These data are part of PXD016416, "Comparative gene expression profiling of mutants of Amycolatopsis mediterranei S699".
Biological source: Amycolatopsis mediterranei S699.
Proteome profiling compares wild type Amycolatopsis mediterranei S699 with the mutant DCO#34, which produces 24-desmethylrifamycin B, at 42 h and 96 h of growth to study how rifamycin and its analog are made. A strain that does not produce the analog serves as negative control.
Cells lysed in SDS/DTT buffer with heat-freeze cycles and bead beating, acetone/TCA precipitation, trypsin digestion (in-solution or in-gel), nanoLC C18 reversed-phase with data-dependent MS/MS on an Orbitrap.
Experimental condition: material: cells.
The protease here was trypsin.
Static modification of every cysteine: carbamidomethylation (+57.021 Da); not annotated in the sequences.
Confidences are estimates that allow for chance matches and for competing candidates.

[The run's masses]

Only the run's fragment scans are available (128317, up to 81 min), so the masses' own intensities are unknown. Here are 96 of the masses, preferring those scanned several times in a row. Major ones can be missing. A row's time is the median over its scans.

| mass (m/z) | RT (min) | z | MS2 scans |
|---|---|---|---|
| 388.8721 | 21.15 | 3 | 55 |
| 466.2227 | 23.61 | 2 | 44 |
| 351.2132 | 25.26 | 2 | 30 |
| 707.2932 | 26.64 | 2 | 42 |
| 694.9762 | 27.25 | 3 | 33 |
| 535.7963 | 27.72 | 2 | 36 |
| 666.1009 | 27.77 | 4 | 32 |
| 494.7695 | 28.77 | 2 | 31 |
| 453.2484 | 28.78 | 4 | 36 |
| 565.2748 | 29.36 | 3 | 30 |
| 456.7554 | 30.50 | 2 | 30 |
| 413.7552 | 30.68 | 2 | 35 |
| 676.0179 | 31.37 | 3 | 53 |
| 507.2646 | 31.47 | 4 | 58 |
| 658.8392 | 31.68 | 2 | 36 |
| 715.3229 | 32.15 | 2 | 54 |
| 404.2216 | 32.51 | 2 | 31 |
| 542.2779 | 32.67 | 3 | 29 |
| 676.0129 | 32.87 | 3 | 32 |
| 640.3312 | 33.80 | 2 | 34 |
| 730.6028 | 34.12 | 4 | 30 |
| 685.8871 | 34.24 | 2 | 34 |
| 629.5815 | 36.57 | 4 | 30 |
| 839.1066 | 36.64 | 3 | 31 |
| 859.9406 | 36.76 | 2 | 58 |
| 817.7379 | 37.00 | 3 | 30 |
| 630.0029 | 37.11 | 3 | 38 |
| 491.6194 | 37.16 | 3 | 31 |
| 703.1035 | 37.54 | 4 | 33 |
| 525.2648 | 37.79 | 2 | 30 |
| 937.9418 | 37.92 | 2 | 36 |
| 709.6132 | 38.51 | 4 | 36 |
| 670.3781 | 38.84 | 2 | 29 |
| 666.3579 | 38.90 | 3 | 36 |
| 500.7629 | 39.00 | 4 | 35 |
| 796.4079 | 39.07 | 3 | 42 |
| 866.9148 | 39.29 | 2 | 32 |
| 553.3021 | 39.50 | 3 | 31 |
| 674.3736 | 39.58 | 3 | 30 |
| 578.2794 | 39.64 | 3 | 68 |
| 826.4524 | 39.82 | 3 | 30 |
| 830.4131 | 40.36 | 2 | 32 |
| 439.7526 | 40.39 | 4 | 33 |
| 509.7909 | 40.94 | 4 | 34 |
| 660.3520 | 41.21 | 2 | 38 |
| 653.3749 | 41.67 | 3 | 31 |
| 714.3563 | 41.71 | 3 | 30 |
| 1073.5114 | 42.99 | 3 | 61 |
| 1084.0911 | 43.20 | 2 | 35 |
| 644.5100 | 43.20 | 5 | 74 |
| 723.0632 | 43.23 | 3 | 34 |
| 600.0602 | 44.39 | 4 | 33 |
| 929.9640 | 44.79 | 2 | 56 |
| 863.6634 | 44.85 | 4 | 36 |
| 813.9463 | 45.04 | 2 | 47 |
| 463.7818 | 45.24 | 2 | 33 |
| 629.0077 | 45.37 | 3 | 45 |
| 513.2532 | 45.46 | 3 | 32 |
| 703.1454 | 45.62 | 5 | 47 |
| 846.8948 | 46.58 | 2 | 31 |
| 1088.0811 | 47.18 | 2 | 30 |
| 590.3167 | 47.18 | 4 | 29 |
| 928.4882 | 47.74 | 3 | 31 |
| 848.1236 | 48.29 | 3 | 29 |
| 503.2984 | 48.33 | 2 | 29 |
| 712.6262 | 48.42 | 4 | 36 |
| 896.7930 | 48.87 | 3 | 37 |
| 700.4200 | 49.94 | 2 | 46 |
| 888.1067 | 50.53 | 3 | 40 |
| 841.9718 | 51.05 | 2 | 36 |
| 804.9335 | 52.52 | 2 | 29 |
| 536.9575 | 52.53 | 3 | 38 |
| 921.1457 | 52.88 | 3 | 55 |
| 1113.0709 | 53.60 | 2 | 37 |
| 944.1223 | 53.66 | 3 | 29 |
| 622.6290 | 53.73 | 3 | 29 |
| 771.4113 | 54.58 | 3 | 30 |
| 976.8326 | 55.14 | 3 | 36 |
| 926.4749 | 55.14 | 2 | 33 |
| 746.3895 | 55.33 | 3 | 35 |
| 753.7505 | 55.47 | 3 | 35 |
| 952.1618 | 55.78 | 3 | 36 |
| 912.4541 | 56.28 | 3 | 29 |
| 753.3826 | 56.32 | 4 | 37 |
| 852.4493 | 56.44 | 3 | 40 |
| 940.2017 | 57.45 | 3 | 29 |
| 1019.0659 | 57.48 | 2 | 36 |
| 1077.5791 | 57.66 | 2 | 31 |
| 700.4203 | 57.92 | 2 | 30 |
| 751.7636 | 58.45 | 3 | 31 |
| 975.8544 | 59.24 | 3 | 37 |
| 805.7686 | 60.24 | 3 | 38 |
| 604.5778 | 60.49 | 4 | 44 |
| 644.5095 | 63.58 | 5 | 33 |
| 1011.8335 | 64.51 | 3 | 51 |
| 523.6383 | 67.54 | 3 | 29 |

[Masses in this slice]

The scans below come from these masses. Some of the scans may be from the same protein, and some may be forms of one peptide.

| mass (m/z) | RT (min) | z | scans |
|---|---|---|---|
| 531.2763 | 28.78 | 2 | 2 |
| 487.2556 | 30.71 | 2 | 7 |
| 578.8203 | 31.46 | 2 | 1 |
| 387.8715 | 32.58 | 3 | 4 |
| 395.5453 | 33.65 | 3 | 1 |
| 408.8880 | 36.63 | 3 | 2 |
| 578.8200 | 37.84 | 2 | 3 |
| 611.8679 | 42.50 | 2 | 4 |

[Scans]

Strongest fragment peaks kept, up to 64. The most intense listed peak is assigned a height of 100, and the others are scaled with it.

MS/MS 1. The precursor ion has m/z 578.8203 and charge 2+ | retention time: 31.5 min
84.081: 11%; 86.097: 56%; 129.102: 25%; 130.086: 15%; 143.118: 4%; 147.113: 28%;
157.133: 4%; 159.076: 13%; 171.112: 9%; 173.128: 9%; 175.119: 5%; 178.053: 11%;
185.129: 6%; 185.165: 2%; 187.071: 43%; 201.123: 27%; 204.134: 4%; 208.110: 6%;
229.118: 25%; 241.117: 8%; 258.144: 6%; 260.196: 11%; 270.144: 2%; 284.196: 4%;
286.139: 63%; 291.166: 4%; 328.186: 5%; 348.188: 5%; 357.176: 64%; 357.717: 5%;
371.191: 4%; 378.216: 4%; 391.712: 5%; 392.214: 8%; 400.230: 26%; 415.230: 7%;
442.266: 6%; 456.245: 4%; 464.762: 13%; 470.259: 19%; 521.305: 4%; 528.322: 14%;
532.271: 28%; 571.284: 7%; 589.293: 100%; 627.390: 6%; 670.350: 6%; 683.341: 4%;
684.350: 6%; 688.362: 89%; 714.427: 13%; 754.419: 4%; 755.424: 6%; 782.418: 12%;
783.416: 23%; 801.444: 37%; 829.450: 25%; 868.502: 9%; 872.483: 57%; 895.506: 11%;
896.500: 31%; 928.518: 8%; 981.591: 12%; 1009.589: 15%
Annotation: 86.097 = Imm-L/I; 201.123 = a2; 400.230 = y4; 229.118 = b2; 829.450 = y8; 528.322 = y5; 464.762 = y9++; 714.427 = y7; 84.081 = Imm-K-NH3; 928.518 = y9; 415.230 = y8++; 627.390 = y6; 328.186 = b3; 175.119 = y1; 357.717 = y7++; 456.245 = y9-NH3++; 521.305 = y10++
Best hit: DLVDSVKPAGR, almost certain, 99%

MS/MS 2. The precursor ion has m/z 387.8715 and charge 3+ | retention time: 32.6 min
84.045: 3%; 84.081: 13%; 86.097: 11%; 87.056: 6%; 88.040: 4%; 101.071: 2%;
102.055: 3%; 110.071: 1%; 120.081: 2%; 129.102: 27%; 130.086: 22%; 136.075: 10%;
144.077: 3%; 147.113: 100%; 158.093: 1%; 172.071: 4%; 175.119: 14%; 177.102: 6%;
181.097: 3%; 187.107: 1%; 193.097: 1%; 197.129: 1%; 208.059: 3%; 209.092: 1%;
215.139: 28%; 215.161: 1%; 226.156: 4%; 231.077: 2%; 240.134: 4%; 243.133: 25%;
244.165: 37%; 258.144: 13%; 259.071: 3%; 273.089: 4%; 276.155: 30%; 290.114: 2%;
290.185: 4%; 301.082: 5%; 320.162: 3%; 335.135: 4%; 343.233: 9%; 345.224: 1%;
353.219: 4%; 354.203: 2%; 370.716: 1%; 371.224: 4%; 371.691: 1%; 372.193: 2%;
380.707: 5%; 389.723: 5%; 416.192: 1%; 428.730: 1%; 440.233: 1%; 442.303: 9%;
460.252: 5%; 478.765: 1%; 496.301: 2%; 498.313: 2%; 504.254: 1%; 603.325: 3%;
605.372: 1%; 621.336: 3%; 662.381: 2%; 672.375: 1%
Annotation: -
Best hit: unassigned

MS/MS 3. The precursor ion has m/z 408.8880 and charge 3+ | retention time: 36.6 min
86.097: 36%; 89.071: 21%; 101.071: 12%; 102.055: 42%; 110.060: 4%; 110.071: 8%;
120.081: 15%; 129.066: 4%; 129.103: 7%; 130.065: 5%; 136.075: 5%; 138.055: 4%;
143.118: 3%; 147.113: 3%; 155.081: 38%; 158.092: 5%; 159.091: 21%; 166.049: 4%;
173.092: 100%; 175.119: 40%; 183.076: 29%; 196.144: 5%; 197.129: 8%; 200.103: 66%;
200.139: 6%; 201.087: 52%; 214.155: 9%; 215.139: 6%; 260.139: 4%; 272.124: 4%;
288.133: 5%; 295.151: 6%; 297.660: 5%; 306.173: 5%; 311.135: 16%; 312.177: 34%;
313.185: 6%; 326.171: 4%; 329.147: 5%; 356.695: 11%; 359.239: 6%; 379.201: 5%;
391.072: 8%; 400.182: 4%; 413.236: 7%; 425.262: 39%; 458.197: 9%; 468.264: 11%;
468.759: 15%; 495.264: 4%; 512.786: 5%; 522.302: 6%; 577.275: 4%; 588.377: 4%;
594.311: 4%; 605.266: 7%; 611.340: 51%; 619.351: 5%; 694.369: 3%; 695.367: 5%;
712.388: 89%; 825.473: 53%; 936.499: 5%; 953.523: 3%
Annotation: 173.092 = a2; 712.388 = y5; 200.103 = int(AQ); 825.473 = y6; 201.087 = b2; 611.340 = y4; 102.055 = Imm-E; 175.119 = y1; 425.262 = y3; 86.097 = Imm-L/I; 312.177 = y2; 183.076 = b2-H2O; 159.091 = Imm-W; 311.135 = int(EAQ-H2O); 468.759 = y7-NH3++; 101.071 = Imm-Q; 468.264 = y7-H2O++; 356.695 = y5++; 197.129 = int(IT-H2O); 110.071 = Imm-H; 413.236 = y6++; 215.139 = int(IT); 313.185 = int(AQI); 295.151 = y2-NH3; 936.499 = y7-NH3; 306.173 = y4++; 512.786 = y8++; 329.147 = int(EAQ); 695.367 = y5-NH3; 297.660 = y4-NH3++; 158.092 = y1-NH3; 288.133 = int(TW); 260.139 = int(TW-CO); 272.124 = b3; 400.182 = b4; 594.311 = y4-NH3; 953.523 = y7; 694.369 = y5-H2O
Best hit: AEAQITWLHR, almost certain, 99%

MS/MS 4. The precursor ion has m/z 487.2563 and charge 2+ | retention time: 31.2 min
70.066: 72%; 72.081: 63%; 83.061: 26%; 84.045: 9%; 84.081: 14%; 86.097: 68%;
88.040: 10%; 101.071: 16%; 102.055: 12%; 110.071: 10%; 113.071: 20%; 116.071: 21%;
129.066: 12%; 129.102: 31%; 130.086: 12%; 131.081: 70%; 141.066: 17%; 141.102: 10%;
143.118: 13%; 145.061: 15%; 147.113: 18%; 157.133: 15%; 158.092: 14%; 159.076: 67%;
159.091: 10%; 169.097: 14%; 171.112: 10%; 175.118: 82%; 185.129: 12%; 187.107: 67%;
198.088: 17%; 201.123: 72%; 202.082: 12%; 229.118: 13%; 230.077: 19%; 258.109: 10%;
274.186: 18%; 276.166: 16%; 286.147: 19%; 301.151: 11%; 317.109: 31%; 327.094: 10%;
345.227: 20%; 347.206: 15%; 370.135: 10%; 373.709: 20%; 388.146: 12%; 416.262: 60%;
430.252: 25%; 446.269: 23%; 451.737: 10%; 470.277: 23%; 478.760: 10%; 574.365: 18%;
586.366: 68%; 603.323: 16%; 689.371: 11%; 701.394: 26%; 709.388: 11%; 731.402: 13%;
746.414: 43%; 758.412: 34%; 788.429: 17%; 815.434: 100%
Annotation: 815.434 = y9; 175.118 = y1; 131.081 = a2; 586.366 = y6; 159.076 = b2; 72.081 = Imm-V; 416.262 = y4; 758.412 = y8; 317.109 = int(SGGD); 701.394 = y7; 470.277 = y5-NH3; 345.227 = y3; 230.077 = int(GGD); 274.186 = y2; 198.088 = b3-H2O; 141.066 = b2-H2O; 145.061 = int(SG); 158.092 = y1-NH3; 143.118 = int(VA-CO); 202.082 = int(SGG); 388.146 = b5; 451.737 = y10++; 370.135 = b5-H2O; 171.112 = int(VA); 88.040 = Imm-D
Best hit: ASGGDVAAAVR, almost certain, 99%
Likely co-fragmented peptide: DLGDKVTAR (2+, m/z 487.77): 229.118 = b2; 347.206 = y3; 446.269 = y4; 574.365 = y5; 746.414 = y7

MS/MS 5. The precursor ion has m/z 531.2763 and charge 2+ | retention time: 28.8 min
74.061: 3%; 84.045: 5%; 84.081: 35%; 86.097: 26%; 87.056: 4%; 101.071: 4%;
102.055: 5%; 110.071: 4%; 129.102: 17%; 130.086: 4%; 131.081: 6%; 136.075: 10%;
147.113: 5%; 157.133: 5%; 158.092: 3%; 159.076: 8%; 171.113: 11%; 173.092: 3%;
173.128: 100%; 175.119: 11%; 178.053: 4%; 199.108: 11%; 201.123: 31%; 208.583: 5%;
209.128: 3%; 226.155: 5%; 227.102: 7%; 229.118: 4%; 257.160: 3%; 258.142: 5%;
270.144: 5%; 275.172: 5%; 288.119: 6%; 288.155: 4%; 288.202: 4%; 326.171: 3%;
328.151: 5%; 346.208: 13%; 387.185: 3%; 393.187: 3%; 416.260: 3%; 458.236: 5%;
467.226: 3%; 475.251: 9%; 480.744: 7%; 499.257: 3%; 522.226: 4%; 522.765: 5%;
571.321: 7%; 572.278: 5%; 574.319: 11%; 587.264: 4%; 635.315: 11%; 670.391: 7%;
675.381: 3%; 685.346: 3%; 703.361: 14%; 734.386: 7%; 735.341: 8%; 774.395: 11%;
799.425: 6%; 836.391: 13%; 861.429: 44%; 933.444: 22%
Annotation: 173.128 = a2; 861.429 = y8; 84.081 = Imm-K-NH3; 201.123 = b2; 86.097 = Imm-L/I; 129.102 = y1-H2O; 703.361 = y6; 346.208 = y3; 774.395 = y7; 574.319 = y5; 475.251 = y4; 159.076 = int(SA); 288.119 = int(SAE); 131.081 = int(SA-CO); 147.113 = y1; 275.172 = y2; 270.144 = b3-H2O; 522.765 = precursor-NH3++; 84.045 = Imm-E-H2O; 102.055 = Imm-E; 258.142 = y2-NH3; 288.155 = b3; 101.071 = Imm-Q; 229.118 = int(EV); 130.086 = y1-NH3; 387.185 = int(SAEV); 257.160 = y2-H2O; 685.346 = y6-H2O
Best hit: SLSAEVEAQK, almost certain, 99%

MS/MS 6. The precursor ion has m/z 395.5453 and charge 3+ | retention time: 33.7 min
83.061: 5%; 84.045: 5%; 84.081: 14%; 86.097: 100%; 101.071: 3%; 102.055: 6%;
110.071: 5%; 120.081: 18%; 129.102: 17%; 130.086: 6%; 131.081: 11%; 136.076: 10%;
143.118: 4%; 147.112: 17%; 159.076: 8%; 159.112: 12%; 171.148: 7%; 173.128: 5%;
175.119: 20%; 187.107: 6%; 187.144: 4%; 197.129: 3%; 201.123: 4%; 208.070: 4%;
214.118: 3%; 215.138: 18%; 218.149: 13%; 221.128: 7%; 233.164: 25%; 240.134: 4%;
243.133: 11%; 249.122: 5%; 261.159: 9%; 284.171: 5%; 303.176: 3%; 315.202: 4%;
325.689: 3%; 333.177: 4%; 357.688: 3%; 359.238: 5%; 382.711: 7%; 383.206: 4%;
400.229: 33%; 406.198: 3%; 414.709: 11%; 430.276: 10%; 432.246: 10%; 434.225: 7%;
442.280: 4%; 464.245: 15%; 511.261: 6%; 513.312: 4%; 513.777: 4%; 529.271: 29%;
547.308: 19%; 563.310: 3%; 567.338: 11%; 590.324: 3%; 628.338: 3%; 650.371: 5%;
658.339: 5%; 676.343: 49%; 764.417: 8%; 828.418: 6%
Annotation: 86.097 = Imm-L/I; 175.119 = y1; 464.245 = y8++; 567.338 = y5; 414.709 = y7++; 131.081 = a2; 430.276 = y4; 432.246 = y8-CH4SO++; 159.076 = b2; 764.417 = y7-CH4SO; 382.711 = y7-CH4SO++; 828.418 = y7; 284.171 = y5++; 110.071 = Imm-H; 650.371 = y6-CH4SO; 359.238 = y3; 513.777 = y9++; 240.134 = b3-H2O; 357.688 = y6++; 406.198 = y7-NH3++; 325.689 = y6-CH4SO++
Best hit: ASVVNM[Oxidation]HALAR, almost certain, 99%

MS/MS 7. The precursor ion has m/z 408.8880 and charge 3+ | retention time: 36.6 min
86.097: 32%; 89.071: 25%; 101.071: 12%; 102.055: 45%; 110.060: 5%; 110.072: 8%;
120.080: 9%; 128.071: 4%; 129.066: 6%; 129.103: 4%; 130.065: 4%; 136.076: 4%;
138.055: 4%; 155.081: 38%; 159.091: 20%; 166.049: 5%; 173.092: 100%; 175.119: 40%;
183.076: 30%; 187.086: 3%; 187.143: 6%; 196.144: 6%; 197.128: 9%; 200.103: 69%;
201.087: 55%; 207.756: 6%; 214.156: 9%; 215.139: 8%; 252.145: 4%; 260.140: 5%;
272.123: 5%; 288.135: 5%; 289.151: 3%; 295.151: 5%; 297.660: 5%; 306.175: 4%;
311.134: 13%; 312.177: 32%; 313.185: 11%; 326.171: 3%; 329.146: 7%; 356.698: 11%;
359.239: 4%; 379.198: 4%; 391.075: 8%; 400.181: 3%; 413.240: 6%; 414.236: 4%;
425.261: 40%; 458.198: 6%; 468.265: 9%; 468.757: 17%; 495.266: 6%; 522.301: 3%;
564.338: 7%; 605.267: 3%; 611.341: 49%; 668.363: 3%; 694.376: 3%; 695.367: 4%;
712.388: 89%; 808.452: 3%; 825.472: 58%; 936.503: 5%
Same precursor as scan 3 and at about the same time. The peaks in common include scan 3's y2, y3, y4, y4++, y5, y5++, y6 and y6++.
Annotation: 173.092 = a2; 712.388 = y5; 200.103 = int(AQ); 825.472 = y6; 201.087 = b2; 611.341 = y4; 102.055 = Imm-E; 425.261 = y3; 175.119 = y1; 312.177 = y2; 86.097 = Imm-L/I; 183.076 = b2-H2O; 159.091 = Imm-W; 468.757 = y7-NH3++; 311.134 = int(EAQ-H2O); 101.071 = Imm-Q; 356.698 = y5++; 313.185 = int(AQI); 197.128 = int(IT-H2O); 468.265 = y7-H2O++; 110.072 = Imm-H; 215.139 = int(IT); 329.146 = int(EAQ); 187.143 = int(IT-CO); 413.240 = y6++; 295.151 = y2-NH3; 297.660 = y4-NH3++; 288.135 = int(TW); 936.503 = y7-NH3; 260.140 = int(TW-CO); 272.123 = b3; 306.175 = y4++; 695.367 = y5-NH3; 414.236 = int(AQIT); 400.181 = b4; 808.452 = y6-NH3; 694.376 = y5-H2O
Best hit: AEAQITWLHR, almost certain, 99%

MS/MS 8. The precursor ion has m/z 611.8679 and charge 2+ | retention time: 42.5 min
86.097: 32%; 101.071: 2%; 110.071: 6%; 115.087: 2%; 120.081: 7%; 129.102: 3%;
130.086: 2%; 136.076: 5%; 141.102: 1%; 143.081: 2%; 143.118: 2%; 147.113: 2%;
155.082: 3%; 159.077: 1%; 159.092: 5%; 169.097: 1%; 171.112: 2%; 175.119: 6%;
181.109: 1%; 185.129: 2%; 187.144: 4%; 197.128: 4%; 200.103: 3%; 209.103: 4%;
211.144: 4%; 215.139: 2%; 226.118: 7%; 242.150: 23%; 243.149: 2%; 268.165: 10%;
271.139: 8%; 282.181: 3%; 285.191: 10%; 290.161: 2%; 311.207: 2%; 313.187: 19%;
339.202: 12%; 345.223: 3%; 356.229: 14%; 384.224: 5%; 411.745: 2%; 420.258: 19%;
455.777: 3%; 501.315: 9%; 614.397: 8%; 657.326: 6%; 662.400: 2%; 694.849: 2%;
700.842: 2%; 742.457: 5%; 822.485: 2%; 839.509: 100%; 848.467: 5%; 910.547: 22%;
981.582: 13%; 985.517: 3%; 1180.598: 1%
Annotation: 839.509 = y8; 86.097 = Imm-L/I; 242.150 = b3; 910.547 = y9; 420.258 = y8++; 313.187 = b4; 356.229 = a5; 981.582 = y10; 339.202 = int(PQI); 285.191 = a4; 501.315 = y5; 614.397 = y6; 226.118 = int(PQ); 175.119 = y1; 384.224 = b5; 742.457 = y7; 345.223 = y3; 455.777 = y9++; 822.485 = y8-NH3; 411.745 = y8-NH3++; 185.129 = int(LA); 171.112 = int(GL); 101.071 = a2; 143.118 = int(GL-CO); 115.087 = int(AA-CO); 143.081 = int(AA); 141.102 = int(AP-CO); 169.097 = int(AP)
Best hit: AGLAAPQIGVGLR, almost certain, 99%

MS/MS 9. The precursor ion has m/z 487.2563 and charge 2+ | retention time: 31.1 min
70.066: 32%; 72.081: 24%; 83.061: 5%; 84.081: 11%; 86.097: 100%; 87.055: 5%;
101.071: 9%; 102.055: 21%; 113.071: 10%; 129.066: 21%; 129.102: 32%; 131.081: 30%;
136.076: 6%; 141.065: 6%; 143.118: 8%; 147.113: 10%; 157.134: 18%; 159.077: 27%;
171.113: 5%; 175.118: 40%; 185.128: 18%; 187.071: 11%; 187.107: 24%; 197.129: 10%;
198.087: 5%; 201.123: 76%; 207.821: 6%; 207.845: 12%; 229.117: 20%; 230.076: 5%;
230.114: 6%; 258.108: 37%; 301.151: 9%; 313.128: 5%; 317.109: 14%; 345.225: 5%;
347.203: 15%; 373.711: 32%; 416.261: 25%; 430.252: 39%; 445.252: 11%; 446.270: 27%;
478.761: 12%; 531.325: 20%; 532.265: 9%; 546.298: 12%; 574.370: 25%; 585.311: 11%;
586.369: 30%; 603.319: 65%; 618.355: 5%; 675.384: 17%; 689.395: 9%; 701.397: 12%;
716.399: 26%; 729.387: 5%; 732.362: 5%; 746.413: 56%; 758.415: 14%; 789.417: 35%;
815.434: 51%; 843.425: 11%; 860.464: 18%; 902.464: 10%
The same precursor as scan 4 and at about the same time. Recurring here: scan 4's b2, y1, y3, y4, y6, y7, y8 and y9.
Annotation: 815.434 = y9; 175.118 = y1; 131.081 = a2; 586.369 = y6; 159.077 = b2; 416.261 = y4; 72.081 = Imm-V; 317.109 = int(SGGD); 758.415 = y8; 701.397 = y7; 902.464 = y10; 141.065 = b2-H2O; 345.225 = y3; 198.087 = b3-H2O; 230.076 = int(GGD)
Best hit: ASGGDVAAAVR, almost certain, 99%
Likely co-fragmented peptide: DLGDKVTAR (2+, m/z 487.77): 229.117 = b2; 347.203 = y3; 446.270 = y4; 574.370 = y5; 689.395 = y6; 746.413 = y7

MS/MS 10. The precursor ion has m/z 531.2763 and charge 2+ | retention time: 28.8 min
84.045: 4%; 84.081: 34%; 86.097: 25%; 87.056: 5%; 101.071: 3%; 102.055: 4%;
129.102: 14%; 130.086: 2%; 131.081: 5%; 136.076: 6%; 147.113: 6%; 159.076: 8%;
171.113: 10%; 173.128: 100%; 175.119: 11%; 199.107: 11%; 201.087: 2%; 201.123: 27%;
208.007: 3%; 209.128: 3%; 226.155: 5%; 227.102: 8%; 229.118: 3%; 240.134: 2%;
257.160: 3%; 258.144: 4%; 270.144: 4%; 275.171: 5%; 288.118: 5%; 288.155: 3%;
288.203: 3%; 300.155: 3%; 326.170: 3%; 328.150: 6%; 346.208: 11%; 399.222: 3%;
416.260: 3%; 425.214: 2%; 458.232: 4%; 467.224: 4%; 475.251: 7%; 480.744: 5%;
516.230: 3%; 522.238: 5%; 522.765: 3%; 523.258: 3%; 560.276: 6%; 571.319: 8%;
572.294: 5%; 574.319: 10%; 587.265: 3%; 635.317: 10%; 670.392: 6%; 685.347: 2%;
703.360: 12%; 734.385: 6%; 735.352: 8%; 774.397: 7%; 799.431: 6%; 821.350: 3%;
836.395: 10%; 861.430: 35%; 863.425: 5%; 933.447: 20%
The same precursor as scan 5 and at about the same time. The peaks in common include scan 5's y1, y2, y3, y4, y5, y6, y7 and y8.
Annotation: 173.128 = a2; 861.430 = y8; 84.081 = Imm-K-NH3; 201.123 = b2; 86.097 = Imm-L/I; 129.102 = y1-H2O; 703.360 = y6; 346.208 = y3; 574.319 = y5; 159.076 = int(SA); 774.397 = y7; 475.251 = y4; 147.113 = y1; 131.081 = int(SA-CO); 275.171 = y2; 288.118 = int(SAE); 270.144 = b3-H2O; 258.144 = y2-NH3; 102.055 = Imm-E; 84.045 = Imm-E-H2O; 288.155 = b3; 257.160 = y2-H2O; 101.071 = Imm-Q; 522.765 = precursor-NH3++; 300.155 = int(AEV); 229.118 = int(EV); 201.087 = int(AE); 130.086 = y1-NH3; 685.347 = y6-H2O
Best hit: SLSAEVEAQK, almost certain, 99%

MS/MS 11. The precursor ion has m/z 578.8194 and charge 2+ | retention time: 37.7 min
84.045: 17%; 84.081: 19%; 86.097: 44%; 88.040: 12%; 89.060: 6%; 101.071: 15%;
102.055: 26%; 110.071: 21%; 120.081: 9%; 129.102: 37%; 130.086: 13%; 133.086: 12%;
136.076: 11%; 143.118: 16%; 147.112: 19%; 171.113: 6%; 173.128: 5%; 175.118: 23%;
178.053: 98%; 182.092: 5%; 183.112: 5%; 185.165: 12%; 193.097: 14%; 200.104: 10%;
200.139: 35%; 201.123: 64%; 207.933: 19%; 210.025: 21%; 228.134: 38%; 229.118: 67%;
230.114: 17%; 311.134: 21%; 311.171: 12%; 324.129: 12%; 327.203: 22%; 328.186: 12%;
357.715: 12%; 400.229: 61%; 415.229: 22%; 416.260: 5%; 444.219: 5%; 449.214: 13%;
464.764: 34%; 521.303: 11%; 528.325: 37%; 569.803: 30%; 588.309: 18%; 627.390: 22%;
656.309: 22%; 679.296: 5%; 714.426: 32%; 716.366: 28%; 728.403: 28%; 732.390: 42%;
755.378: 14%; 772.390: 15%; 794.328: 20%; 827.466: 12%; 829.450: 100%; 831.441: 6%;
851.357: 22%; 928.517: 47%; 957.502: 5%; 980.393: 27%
Same precursor as scan 1, but 6 min later. The peaks in common include that scan's y6, y7, y7++, y8, y8++, y9, y9++ and y10++.
Annotation: 829.450 = y8; 229.118 = b2; 201.123 = a2; 400.229 = y4; 928.517 = y9; 86.097 = Imm-L/I; 528.325 = y5; 464.764 = y9++; 714.426 = y7; 175.118 = y1; 415.229 = y8++; 627.390 = y6; 84.081 = Imm-K-NH3; 88.040 = a1; 328.186 = b3; 357.715 = y7++; 521.303 = y10++
Best hit: DLVDSVKPAGR, almost certain, 99%
Likely co-fragmented peptide: RYEETDGEVGHEWK (3+, m/z 578.93): 147.112 = y1; 449.214 = b3; 656.309 = y5; 755.378 = y6; 794.328 = b6; 980.393 = b8

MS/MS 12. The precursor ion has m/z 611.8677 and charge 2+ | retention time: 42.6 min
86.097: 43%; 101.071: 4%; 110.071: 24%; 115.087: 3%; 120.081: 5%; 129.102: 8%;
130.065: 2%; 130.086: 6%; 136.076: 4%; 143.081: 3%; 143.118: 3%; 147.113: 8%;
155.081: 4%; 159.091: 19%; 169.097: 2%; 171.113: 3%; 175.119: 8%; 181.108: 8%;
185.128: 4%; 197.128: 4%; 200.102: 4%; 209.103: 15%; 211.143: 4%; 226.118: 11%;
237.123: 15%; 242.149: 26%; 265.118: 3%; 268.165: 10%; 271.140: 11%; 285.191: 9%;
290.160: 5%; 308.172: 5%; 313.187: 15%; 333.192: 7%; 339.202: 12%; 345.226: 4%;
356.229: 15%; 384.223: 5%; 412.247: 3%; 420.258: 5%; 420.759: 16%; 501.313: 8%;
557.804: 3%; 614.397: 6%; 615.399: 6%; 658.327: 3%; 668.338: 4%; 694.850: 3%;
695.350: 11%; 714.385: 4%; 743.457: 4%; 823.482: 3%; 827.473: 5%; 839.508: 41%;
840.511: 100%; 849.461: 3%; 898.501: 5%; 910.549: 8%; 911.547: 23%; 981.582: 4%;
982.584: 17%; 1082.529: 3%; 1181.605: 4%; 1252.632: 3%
Same precursor as scan 8 and at about the same time. Recurring here: scan 8's y1, y3, y5, y6, y8, y8++, y9 and y10.
Annotation: 86.097 = Imm-L/I; 839.508 = y8; 242.149 = b3; 313.187 = b4; 356.229 = a5; 339.202 = int(PQI); 285.191 = a4; 175.119 = y1; 501.313 = y5; 910.549 = y9; 614.397 = y6; 420.258 = y8++; 384.223 = b5; 101.071 = a2; 345.226 = y3; 981.582 = y10
Best hit: AGLAAPQIGVGLR, almost certain, 99%

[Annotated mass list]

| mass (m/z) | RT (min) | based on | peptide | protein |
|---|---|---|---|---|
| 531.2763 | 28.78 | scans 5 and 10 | SLSAEVEAQK | rnc |
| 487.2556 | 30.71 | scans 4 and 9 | ASGGDVAAAVR | Siderophore-interacting protein (A0A9R0UBX9) |
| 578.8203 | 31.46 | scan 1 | DLVDSVKPAGR | def |
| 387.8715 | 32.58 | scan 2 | unknown | - |
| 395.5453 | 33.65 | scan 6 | ASVVNM[Oxidation]HALAR | rnc |
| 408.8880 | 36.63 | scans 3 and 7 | AEAQITWLHR | Siderophore-interacting protein (A0A9R0UBX9) |
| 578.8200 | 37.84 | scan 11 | DLVDSVKPAGR | def |
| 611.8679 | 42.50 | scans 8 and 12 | AGLAAPQIGVGLR | def |

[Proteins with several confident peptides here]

- Scans 1, 8, 11 and 12: 2 peptides of Peptide deformylase (def, A0A9R0NUL4). These scans cover residues 34-57 of its 166 residues.
- Scans 3, 4, 7 and 9: 2 peptides of Siderophore-interacting protein (RAM_34115, A0A9R0UBX9). These scans cover residues 169-189 of its 254 residues.
- Scans 5, 6 and 10: 2 peptides of Ribonuclease 3 (rnc, A0A9R0NTG8). These scans cover residues 69-79 and 219-228 of its 234 residues.